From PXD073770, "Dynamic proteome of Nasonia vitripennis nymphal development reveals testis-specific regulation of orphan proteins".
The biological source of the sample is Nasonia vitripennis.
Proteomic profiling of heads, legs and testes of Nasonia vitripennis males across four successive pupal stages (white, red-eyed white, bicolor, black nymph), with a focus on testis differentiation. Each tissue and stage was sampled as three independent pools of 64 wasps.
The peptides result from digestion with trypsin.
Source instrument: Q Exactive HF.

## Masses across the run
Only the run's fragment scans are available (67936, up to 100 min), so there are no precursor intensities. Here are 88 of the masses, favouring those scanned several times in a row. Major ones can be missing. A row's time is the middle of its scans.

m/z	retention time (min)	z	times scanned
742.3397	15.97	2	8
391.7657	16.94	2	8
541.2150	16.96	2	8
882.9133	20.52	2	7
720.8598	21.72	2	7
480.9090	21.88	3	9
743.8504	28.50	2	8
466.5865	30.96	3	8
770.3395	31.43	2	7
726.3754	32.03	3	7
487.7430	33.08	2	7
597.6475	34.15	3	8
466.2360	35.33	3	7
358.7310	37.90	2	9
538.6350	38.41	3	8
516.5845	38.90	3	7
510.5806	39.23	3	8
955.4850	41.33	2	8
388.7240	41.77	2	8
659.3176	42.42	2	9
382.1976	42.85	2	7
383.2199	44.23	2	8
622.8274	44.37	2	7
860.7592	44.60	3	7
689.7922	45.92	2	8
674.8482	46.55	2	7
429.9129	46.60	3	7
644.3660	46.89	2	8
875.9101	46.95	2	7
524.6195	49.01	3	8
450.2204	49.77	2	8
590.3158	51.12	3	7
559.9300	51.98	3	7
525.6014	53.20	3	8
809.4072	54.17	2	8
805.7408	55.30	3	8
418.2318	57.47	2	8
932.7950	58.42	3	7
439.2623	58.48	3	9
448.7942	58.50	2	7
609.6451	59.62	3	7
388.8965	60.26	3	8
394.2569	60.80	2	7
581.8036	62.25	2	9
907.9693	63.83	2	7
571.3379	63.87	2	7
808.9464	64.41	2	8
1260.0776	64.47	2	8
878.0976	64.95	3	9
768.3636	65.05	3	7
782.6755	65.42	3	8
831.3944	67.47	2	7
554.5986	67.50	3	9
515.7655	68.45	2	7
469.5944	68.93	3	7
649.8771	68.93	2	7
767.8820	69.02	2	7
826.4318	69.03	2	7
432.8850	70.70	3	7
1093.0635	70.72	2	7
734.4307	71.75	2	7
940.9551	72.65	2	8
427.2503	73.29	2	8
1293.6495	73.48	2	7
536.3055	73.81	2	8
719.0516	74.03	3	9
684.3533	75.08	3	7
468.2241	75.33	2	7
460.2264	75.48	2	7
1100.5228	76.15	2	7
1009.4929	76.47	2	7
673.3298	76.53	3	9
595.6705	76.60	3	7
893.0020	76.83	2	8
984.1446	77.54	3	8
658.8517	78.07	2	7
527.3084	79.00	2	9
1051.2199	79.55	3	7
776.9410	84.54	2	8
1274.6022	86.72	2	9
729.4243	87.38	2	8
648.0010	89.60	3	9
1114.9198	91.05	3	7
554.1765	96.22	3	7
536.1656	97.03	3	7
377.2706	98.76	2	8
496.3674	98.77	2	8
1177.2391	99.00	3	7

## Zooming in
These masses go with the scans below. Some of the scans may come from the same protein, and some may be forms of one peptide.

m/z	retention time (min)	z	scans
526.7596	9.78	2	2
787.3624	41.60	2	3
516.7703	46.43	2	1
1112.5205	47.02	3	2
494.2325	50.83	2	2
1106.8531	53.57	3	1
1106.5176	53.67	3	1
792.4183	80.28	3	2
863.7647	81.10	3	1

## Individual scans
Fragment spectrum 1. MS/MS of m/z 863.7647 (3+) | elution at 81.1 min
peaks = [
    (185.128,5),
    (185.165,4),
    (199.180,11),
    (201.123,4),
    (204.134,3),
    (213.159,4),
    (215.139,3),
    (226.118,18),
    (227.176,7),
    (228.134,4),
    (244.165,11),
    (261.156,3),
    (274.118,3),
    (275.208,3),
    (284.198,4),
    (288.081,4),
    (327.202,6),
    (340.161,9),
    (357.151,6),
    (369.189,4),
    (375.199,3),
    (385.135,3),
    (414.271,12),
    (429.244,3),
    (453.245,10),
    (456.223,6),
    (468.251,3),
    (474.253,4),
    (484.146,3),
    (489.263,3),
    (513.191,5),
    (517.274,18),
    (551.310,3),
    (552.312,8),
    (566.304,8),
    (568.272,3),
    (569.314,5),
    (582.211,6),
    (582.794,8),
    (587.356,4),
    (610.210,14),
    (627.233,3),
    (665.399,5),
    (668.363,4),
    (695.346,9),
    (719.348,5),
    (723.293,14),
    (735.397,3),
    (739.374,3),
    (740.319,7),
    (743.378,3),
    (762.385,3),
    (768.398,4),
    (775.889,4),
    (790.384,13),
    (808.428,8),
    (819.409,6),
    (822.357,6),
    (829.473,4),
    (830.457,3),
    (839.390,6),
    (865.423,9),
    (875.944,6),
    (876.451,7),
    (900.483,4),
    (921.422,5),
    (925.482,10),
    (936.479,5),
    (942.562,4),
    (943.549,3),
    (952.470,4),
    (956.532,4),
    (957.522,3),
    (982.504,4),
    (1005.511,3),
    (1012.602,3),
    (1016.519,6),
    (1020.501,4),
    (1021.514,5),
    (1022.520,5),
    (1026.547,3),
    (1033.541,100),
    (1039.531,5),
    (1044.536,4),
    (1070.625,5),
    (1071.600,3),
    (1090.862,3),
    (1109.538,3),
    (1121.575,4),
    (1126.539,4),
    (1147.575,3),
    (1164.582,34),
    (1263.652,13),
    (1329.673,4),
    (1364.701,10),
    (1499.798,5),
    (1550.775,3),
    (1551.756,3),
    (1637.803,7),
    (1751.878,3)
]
Match: GDDPQNLVISWTVMPQIEHNAPK
Reliability: 99%
Source protein: Neuroglian (A0A7M7TAD1)
Labelled peaks: int LV-CO (185.165), int IS (201.123), int LV (213.159), int PQ (226.118), int NL (228.134), y2 (244.165), int SW (274.118), b3 (288.081), int NLV (327.202), int PQN (340.161), b4 (385.135), y4 (429.244), int PQNL (453.245), int VMPQ (456.223), b5 (513.191), y9++ (517.274), int PQNLV (552.312), y5 (566.304), y10++ (582.794), b6-NH3 (610.210), b6 (627.233), int PQNLVI (665.399), y6 (695.346), int PQIEHN (719.348), b7-NH3 (723.293), b7 (740.319), y13++ (775.889), y7 (808.428), y14++ (819.409), b8-NH3 (822.357), b8 (839.390), y15++ (875.944), y15++ M+1 (876.451), y16++ (925.482), y8 (936.479), b9 (952.470), y9-NH3 (1016.519), y9 (1033.541), y10 (1164.582), y11 (1263.652), y12 (1364.701), y13 (1550.775), y14 (1637.803)

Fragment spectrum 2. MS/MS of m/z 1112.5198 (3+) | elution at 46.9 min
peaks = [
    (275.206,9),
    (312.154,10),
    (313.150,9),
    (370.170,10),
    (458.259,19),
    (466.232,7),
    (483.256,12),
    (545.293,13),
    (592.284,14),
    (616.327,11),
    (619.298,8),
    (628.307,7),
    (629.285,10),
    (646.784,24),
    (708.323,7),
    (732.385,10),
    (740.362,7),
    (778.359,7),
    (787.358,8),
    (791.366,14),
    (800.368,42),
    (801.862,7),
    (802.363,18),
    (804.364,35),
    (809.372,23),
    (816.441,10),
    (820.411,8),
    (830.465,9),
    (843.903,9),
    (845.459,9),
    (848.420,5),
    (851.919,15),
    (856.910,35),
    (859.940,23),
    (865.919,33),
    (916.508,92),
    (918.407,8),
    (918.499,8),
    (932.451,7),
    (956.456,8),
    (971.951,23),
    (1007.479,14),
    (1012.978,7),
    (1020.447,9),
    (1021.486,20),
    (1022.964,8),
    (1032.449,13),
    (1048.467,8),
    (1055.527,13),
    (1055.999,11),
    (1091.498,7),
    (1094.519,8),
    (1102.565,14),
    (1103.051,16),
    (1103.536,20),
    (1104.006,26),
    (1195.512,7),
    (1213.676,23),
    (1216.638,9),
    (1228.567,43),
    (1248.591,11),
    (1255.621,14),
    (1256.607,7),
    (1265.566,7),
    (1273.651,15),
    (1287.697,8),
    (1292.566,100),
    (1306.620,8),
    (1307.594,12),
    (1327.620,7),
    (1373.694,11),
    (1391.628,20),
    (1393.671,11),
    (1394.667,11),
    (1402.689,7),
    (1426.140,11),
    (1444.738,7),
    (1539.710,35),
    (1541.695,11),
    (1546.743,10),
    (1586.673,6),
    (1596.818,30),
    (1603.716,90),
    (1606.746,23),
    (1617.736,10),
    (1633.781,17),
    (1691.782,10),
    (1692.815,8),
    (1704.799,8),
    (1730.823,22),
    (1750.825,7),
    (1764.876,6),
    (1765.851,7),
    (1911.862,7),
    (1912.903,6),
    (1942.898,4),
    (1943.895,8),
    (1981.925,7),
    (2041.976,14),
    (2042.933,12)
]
Match: IGPSQPSQHSHVC[+57.0215]TTLPDVPYNNPDNVM[+15.9949]GR selected as M+2
Reliability: 90%
Source protein: Neuroglian (A0A7M7TAD1)
Labelled peaks: int PDV (312.154), int PSQ (313.150), int GPSQ (370.170), b5-NH3 (466.232), b5 (483.256), y5 (592.284), b12-H2O++ (619.298), b12++ (628.307), y11++ (646.784), b13++ (708.323), y7-CH4SO (740.362), b15-H2O++ (800.368), y14++ (802.363), y7 (804.364), b15++ (809.372), b16-H2O++ (856.910), b16++ (865.919), y8 (918.407), b9 (932.451), b18++ (971.951), b19-NH3++ (1012.978), b19++ (1021.486), y9 (1032.449), y10 (1195.512), y11-CH4SO (1228.567), b12 (1255.621), y11 (1292.566), y12 (1391.628), y25++ (1426.140), y14-CH4SO (1539.710), y14-NH3 (1586.673), y14 (1603.716), b15 (1617.736), b16 (1730.823), b18 (1942.898), b18 M+1 (1943.895), b19 (2041.976)

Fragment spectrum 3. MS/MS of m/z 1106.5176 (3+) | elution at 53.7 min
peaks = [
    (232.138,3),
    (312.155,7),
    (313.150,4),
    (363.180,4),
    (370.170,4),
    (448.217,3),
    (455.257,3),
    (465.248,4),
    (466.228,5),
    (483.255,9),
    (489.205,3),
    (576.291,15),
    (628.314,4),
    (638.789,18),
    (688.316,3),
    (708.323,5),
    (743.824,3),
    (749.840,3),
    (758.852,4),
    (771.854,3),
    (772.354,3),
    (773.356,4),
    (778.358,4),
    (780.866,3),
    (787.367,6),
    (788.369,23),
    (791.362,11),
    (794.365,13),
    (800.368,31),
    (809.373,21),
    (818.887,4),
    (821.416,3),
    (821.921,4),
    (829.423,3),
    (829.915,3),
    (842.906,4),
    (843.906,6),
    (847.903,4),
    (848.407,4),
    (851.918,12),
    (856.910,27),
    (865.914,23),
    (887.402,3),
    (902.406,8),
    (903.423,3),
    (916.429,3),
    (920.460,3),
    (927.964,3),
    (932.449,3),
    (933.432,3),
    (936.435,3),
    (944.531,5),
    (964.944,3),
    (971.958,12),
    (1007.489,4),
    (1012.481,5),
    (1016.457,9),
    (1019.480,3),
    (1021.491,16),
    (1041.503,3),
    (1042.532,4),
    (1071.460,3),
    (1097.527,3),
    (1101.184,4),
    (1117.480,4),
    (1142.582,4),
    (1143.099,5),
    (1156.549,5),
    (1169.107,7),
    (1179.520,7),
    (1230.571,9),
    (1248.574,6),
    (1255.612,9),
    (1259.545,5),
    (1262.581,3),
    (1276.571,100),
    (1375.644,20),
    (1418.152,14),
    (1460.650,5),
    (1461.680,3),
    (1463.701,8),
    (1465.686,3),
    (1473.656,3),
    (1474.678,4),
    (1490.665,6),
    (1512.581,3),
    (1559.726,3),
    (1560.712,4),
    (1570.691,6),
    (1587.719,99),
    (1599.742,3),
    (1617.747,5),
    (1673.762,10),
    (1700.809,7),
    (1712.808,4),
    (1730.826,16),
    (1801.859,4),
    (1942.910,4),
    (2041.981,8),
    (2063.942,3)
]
Match: IGPSQPSQHSHVC[+57.0215]TTLPDVPYNNPDNVMGR
Reliability: 99%
Source protein: Neuroglian (A0A7M7TAD1)
Labelled peaks: y2 (232.138), int PDV (312.155), int PSQ (313.150), y3 (363.180), int GPSQ (370.170), a5 (455.257), b5-H2O (465.248), b5-NH3 (466.228), b5 (483.255), int PYNN (489.205), y5 (576.291), b12++ (628.314), y11++ (638.789), y12++ (688.316), b13++ (708.323), b14-H2O++ (749.840), b14++ (758.852), y7 (788.369), y14++ (794.365), b15-H2O++ (800.368), b15++ (809.373), b16-H2O++ (856.910), b16++ (865.914), y8 (902.406), b9 (932.449), b18++ (971.958), b19-H2O++ (1012.481), y9 (1016.457), b10 (1019.480), b19++ (1021.491), b11 (1156.549), y10 (1179.520), b12 (1255.612), y11-NH3 (1259.545), y11 (1276.571), y12 (1375.644), y25++ (1418.152), y13-NH3 (1473.656), y13 (1490.665), y14-NH3 (1570.691), y14 (1587.719), b15-H2O (1599.742), b15 (1617.747), y15 (1700.809), b16-H2O (1712.808), b16 (1730.826), y16 (1801.859), b18 (1942.910), b19 (2041.981)

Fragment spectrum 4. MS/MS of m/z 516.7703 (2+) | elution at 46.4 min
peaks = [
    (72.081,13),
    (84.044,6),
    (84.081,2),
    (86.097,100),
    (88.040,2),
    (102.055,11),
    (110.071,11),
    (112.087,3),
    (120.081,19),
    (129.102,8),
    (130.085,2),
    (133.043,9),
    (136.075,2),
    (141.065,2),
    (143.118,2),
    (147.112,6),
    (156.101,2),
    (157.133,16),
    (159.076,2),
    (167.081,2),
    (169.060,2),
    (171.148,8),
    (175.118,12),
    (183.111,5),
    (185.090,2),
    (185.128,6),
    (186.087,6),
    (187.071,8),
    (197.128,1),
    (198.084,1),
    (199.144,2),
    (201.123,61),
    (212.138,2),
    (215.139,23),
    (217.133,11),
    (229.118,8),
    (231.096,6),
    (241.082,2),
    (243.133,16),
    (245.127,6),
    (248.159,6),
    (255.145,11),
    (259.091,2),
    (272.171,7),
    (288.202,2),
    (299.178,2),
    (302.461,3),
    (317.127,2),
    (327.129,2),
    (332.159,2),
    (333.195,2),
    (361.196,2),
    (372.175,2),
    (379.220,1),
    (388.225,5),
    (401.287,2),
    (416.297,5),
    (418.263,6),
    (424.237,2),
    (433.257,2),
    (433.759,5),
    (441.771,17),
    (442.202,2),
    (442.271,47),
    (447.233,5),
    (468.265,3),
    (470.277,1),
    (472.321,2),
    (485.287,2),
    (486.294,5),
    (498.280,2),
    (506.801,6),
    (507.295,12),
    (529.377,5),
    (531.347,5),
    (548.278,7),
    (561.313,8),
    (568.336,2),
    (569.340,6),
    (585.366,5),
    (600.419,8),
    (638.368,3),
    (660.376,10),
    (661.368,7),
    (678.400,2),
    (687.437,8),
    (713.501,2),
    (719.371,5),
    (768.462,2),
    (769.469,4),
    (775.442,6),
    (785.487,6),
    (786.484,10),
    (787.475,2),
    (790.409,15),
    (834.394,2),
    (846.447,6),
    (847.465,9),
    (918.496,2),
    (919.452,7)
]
Match: IEEITNWK
Reliability: 99%
Source protein: Neuroglian (A0A7M7TAD1)
Labelled peaks: imm(E-H2O) (84.044), imm(K-NH3) (84.081), imm(L/I) (86.097), imm(E) (102.055), y1-H2O (129.102), y1-NH3 (130.085), y1 (147.112), a2 (215.139), b2 (243.133), y2 (333.195), b3 (372.175), y3 (447.233), y4 (548.278), y5 (661.368), y6 (790.409), y7 (919.452)

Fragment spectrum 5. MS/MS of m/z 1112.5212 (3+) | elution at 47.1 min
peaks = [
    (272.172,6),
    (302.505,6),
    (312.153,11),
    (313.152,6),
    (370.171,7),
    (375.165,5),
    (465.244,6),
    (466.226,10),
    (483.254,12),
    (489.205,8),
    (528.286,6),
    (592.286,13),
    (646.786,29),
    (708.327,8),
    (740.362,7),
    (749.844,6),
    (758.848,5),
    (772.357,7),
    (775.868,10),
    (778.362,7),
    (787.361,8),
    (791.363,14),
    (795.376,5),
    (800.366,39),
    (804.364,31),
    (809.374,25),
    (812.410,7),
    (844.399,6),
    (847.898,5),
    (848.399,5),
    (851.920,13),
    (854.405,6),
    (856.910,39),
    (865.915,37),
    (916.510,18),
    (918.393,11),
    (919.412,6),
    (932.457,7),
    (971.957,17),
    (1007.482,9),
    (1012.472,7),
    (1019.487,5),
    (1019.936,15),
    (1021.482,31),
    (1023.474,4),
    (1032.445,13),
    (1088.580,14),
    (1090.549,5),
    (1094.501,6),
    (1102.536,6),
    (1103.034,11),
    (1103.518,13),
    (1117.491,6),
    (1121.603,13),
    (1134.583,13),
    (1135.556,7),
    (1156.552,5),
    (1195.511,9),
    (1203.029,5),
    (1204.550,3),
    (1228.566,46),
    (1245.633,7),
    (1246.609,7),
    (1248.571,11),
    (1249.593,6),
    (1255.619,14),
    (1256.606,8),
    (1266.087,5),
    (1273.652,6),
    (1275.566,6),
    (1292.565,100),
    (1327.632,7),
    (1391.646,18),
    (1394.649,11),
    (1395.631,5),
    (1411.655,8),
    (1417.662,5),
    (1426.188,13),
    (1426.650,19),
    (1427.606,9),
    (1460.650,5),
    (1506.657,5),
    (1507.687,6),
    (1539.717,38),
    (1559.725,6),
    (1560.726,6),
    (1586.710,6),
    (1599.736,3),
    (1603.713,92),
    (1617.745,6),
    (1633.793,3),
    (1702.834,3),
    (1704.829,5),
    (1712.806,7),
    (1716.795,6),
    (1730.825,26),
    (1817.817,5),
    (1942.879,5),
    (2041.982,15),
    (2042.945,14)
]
Match: IGPSQPSQHSHVC[+57.0215]TTLPDVPYNNPDNVM[+15.9949]GR selected as M+2
Reliability: 99%
Source protein: Neuroglian (A0A7M7TAD1)
Labelled peaks: int PDV (312.153), int PSQ (313.152), int GPSQ (370.171), int PYN (375.165), b5-H2O (465.244), b5-NH3 (466.226), b5 (483.254), int PYNN (489.205), y5-CH4SO (528.286), y5 (592.286), y11++ (646.786), b13++ (708.327), y7-CH4SO (740.362), b14-H2O++ (749.844), b14++ (758.848), b15-H2O++ (800.366), y7 (804.364), b15++ (809.374), y8-CH4SO (854.405), b16-H2O++ (856.910), b16++ (865.915), b9 (932.457), b18++ (971.957), b10 (1019.487), b19++ (1021.482), y9 (1032.445), b11 (1156.552), y10 (1195.511), y11-CH4SO (1228.566), b12 (1255.619), y11 (1292.565), y12-CH4SO (1327.632), y13 (1506.657), y14-CH4SO (1539.717), b15-H2O (1599.736), y14 (1603.713), b15 (1617.745), a16 (1702.834), b16-H2O (1712.806), y15 (1716.795), b16 (1730.825), b19 (2041.982)

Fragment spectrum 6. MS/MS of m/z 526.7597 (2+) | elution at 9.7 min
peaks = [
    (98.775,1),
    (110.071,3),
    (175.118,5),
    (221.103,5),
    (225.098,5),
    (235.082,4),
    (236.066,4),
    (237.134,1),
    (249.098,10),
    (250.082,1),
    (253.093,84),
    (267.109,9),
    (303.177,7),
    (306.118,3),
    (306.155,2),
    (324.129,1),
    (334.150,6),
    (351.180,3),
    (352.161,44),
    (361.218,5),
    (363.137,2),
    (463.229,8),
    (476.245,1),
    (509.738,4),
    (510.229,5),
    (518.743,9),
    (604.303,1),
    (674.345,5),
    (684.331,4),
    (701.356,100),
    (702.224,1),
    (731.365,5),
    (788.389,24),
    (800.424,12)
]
Match: DHVPATEQR
Reliability: 99%
Source protein: Neuroglian (A0A7M7TAD1)
Labelled peaks: imm(H) (110.071), y1 (175.118), a2 (225.098), b2-H2O (235.082), int HV (237.134), b2 (253.093), y2 (303.177), b3-H2O (334.150), y6++ (351.180), b3 (352.161), y5 (604.303), y6-NH3 (684.331), y6 (701.356), y7 (800.424)
Probably mixed in: EHGGPTDSVR (2+), giving b2 (267.109), b3 (324.129), y3 (361.218), y4 (476.245), y6 (674.345), y7 (731.365), y8 (788.389)

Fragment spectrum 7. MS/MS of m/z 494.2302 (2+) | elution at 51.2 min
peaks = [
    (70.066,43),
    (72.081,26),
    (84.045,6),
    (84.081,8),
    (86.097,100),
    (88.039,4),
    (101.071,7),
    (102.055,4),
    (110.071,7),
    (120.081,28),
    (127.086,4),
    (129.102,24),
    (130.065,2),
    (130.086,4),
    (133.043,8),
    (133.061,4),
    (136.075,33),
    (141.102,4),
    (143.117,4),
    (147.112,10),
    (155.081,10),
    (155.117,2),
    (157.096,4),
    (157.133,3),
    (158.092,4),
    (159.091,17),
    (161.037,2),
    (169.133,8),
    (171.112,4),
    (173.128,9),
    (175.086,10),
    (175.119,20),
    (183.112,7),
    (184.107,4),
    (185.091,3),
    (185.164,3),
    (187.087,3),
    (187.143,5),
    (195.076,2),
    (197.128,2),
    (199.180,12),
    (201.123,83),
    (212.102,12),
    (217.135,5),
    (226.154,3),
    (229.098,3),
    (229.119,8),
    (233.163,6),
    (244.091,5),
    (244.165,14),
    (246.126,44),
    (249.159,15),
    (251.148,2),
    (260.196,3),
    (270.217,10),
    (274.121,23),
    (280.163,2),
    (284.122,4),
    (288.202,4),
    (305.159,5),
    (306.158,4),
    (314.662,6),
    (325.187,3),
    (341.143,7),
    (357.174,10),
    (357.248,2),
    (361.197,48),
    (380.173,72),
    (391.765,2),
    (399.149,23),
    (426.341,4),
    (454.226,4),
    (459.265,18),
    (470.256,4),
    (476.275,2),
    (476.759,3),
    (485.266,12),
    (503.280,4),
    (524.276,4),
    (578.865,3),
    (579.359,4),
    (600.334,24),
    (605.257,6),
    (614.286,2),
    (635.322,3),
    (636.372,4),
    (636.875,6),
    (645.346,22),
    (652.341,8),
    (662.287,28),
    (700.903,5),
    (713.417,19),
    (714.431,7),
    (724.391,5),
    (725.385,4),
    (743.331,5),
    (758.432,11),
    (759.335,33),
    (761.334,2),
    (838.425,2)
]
Match: DIPGEDWR
Reliability: 95%
Source protein: Neuroglian (A0A7M7TAD1)
Labelled peaks: imm(P) (70.066), imm(E-H2O) (84.045), imm(L/I) (86.097), a1 (88.039), imm(E) (102.055), int PG-CO (127.086), int PG (155.081), y1-NH3 (158.092), imm(W) (159.091), y1 (175.119), a2 (201.123), b2 (229.119), int PGE (284.122), y2 (361.197), y6++ (380.173), int PGED (399.149), y5 (662.287), y6 (759.335)

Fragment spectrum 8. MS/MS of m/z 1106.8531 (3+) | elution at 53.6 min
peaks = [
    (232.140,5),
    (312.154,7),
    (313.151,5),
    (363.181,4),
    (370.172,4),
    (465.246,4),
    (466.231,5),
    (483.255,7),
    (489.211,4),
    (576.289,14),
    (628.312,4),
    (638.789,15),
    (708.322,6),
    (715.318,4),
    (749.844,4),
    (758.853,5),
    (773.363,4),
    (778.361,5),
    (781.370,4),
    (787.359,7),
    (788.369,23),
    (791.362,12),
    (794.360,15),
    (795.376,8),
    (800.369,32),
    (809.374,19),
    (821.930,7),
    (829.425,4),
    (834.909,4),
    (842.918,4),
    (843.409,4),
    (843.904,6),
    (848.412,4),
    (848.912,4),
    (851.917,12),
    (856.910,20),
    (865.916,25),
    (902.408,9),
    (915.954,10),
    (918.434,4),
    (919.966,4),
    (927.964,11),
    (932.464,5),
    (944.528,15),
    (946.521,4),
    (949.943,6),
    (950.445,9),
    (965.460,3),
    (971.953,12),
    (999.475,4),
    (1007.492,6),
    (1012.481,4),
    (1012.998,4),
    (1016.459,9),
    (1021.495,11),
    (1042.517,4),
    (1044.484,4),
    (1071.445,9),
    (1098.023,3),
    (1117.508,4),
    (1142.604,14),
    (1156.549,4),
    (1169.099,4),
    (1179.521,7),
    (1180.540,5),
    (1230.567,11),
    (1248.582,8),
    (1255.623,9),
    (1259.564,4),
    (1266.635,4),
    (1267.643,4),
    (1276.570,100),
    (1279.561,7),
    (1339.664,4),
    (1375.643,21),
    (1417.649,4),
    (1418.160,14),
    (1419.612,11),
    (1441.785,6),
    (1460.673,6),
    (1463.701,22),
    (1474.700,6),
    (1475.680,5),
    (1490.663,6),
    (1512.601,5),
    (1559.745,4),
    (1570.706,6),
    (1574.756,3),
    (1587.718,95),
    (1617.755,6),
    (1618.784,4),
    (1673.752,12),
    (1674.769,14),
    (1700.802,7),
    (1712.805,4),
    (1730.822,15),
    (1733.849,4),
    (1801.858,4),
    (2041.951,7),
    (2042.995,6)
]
Match: IGPSQPSQHSHVC[+57.0215]TTLPDVPYNNPDNVMGR selected as M+1
Reliability: 99%
Source protein: Neuroglian (A0A7M7TAD1)
Labelled peaks: y2 (232.140), int PDV (312.154), int PSQ (313.151), y3 (363.181), int GPSQ (370.172), b5-H2O (465.246), b5-NH3 (466.231), b5 (483.255), int PYNN (489.211), y5 (576.289), b12++ (628.312), y11++ (638.789), b13++ (708.322), b14-H2O++ (749.844), b14++ (758.853), b8-NH3 (778.361), y7 (788.369), y14++ (794.360), b15-H2O++ (800.369), b15++ (809.374), b16-H2O++ (856.910), b16++ (865.916), y8 (902.408), b9 (932.464), b18++ (971.953), b19-H2O++ (1012.481), y9 (1016.459), b19++ (1021.495), b11 (1156.549), y10 (1179.521), b12 (1255.623), y11 (1276.570), y12 (1375.643), y25++ (1418.160), y13 (1490.663), y14-NH3 (1570.706), y14 (1587.718), b15 (1617.755), y15 (1700.802), b16-H2O (1712.805), b16 (1730.822), y16 (1801.858), b19 (2041.951)

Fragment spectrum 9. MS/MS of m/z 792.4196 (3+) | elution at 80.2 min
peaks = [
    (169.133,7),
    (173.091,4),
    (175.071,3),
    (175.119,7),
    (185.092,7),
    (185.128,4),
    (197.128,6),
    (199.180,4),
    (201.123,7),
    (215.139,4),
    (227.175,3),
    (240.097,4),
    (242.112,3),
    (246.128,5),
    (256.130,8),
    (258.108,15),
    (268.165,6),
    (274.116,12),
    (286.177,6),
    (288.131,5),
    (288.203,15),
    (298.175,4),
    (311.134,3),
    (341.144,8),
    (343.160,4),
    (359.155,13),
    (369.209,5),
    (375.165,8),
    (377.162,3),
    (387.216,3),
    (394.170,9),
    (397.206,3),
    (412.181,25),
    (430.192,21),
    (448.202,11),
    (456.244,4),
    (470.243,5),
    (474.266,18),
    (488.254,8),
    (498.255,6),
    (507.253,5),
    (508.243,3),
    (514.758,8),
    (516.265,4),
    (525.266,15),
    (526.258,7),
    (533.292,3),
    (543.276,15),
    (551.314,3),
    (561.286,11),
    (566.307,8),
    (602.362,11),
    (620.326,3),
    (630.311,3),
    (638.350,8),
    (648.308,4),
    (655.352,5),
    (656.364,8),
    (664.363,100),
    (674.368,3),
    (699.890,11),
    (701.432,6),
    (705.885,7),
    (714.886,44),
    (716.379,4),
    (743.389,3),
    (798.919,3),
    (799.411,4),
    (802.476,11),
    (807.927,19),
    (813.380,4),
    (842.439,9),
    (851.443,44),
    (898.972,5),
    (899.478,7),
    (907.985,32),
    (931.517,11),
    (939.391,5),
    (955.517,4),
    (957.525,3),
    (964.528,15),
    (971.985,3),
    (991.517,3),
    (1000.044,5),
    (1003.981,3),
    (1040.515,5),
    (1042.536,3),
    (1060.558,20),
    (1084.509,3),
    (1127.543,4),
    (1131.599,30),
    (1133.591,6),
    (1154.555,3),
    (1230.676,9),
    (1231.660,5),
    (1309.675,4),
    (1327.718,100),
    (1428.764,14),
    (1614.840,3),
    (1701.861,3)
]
Match: SSTTALLSWTPVAEETVKGELR
Reliability: 99%
Source protein: Neuroglian (A0A7M7TAD1)
Labelled peaks: int PV-CO (169.133), int TA (173.091), b2 (175.071), y1 (175.119), int AL (185.128), int PV (197.128), int LL-CO (199.180), int LS (201.123), int LL (227.175), b3-H2O (258.108), int PVA (268.165), int SW (274.116), int TAL (286.177), int WT (288.131), y2 (288.203), int TPV (298.175), b4-H2O (359.155), int SWT (375.165), b4 (377.162), int PVAE (397.206), b5-H2O (430.192), b5 (448.202), y4 (474.266), a6 (533.292), b6-H2O (543.276), b6 (561.286), y10++ (566.307), y5 (602.362), y12-H2O++ (655.352), b7-H2O (656.364), y12++ (664.363), b7 (674.368), y6 (701.432), y13-H2O++ (705.885), y13++ (714.886), b8-H2O (743.389), y14-H2O++ (798.919), y14-NH3++ (799.411), y7 (802.476), y14++ (807.927), y15-H2O++ (842.439), y15++ (851.443), y16-H2O++ (898.972), y16-NH3++ (899.478), y16++ (907.985), y8 (931.517), y17-H2O++ (955.517), y17++ (964.528), y18++ (1000.044), y9 (1060.558), y10 (1131.599), y11 (1230.676), y12 (1327.718), y13 (1428.764), y14 (1614.840), y15 (1701.861)

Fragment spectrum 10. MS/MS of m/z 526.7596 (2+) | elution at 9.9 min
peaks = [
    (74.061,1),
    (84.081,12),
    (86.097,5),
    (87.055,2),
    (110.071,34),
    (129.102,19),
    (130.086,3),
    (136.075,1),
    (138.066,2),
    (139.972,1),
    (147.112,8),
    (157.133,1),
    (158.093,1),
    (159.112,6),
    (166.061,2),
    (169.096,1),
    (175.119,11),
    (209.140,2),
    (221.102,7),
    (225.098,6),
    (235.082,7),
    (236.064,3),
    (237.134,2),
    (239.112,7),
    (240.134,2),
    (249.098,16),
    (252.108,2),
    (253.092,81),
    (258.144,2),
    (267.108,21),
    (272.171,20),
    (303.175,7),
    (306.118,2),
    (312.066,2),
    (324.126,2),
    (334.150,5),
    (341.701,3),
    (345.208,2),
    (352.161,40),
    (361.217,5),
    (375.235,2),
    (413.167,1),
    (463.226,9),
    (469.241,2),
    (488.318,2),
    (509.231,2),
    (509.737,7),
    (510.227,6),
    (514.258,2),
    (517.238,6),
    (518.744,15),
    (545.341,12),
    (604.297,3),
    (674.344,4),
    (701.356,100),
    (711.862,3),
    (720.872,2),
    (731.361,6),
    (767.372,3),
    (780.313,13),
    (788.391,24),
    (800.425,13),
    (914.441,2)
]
Same precursor as scan 6 and at about the same time. The peaks in common include scan 6's b2, b3, y1, y2, y6 and y7.
Match: DHVPATEQR
Reliability: 99%
Source protein: Neuroglian (A0A7M7TAD1)
Labelled peaks: imm(T) (74.061), imm(H) (110.071), y1-NH3 (158.093), int PA (169.096), y1 (175.119), int HV-CO (209.140), a2 (225.098), b2-H2O (235.082), int HV (237.134), b2 (253.092), y2 (303.175), b3-H2O (334.150), b3 (352.161), y8++ (469.241), y6 (701.356), y7 (800.425)
Probably mixed in: EHGGPTDSVR (2+), giving b2 (267.108), b3 (324.126), y3 (361.217), y6 (674.344), y7 (731.361), y8 (788.391)

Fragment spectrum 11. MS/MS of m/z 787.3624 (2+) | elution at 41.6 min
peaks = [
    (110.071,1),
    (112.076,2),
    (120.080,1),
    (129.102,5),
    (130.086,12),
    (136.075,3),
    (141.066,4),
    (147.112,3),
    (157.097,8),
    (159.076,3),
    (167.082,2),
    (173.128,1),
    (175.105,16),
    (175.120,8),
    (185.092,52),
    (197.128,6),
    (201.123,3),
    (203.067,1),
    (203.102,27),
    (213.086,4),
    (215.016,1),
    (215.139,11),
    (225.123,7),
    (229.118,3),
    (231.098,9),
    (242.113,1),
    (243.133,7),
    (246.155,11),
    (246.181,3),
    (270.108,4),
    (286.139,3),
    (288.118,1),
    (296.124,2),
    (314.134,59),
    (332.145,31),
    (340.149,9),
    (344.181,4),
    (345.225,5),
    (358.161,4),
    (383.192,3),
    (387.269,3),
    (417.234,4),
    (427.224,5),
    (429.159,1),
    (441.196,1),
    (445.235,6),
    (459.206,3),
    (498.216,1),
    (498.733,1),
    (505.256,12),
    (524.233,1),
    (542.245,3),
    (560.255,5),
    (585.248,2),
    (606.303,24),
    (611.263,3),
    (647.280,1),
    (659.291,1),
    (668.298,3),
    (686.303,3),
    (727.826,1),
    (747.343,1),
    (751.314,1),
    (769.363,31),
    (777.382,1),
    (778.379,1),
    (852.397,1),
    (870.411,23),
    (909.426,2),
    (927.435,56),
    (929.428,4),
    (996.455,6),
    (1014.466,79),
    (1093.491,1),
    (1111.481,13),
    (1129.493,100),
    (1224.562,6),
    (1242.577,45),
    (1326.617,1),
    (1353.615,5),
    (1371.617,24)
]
Match: TTELDSGTYTC[+57.0215]VAR
Reliability: 99%
Source protein: Neuroglian (A0A7M7TAD1)
Labelled peaks: imm(Y) (136.075), int GT-H2O (141.066), int GT (159.076), a2 (175.105), y1 (175.120), b2-H2O (185.092), int LD-CO (201.123), int DS (203.067), b2 (203.102), int TE-H2O (213.086), int EL-CO (215.139), int EL-H2O (225.123), int LD (229.118), int TE (231.098), int EL (243.133), y2 (246.155), b3-H2O (314.134), b3 (332.145), int ELD-H2O (340.149), int TEL (344.181), y3 (345.225), int ELD (358.161), int TELD (459.206), y9-H2O++ (498.733), y4 (505.256), b5-H2O (542.245), b5 (560.255), y5 (606.303), y13-H2O++ (727.826), y6 (769.363), y7-H2O (852.397), y7 (870.411), y8-H2O (909.426), y8 (927.435), y9-H2O (996.455), y9 (1014.466), y10-H2O (1111.481), y10 (1129.493), y11-H2O (1224.562), y11 (1242.577), y12-H2O (1353.615), y12 (1371.617)

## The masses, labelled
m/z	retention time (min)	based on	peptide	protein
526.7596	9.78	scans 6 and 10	DHVPATEQR	Neuroglian (A0A7M7TAD1)
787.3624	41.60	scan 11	TTELDSGTYTC[+57.0215]VAR	Neuroglian (A0A7M7TAD1)
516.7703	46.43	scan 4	IEEITNWK	Neuroglian (A0A7M7TAD1)
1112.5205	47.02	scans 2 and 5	IGPSQPSQHSHVC[+57.0215]TTLPDVPYNNPDNVM[+15.9949]GR selected as M+2	Neuroglian (A0A7M7TAD1)
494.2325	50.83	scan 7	DIPGEDWR	Neuroglian (A0A7M7TAD1)
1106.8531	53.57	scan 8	IGPSQPSQHSHVC[+57.0215]TTLPDVPYNNPDNVMGR selected as M+1	Neuroglian (A0A7M7TAD1)
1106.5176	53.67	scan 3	IGPSQPSQHSHVC[+57.0215]TTLPDVPYNNPDNVMGR	Neuroglian (A0A7M7TAD1)
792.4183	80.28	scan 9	SSTTALLSWTPVAEETVKGELR	Neuroglian (A0A7M7TAD1)
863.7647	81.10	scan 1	GDDPQNLVISWTVMPQIEHNAPK	Neuroglian (A0A7M7TAD1)

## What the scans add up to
- Scans 1, 2, 3, 4, 5, 6, 7, 8, 9, 10 and 11: 7 peptides of Neuroglian (A0A7M7TAD1). These scans cover residues 578-591, 659-667, 688-740, 750-765 and 823-844 of its 1254 residues.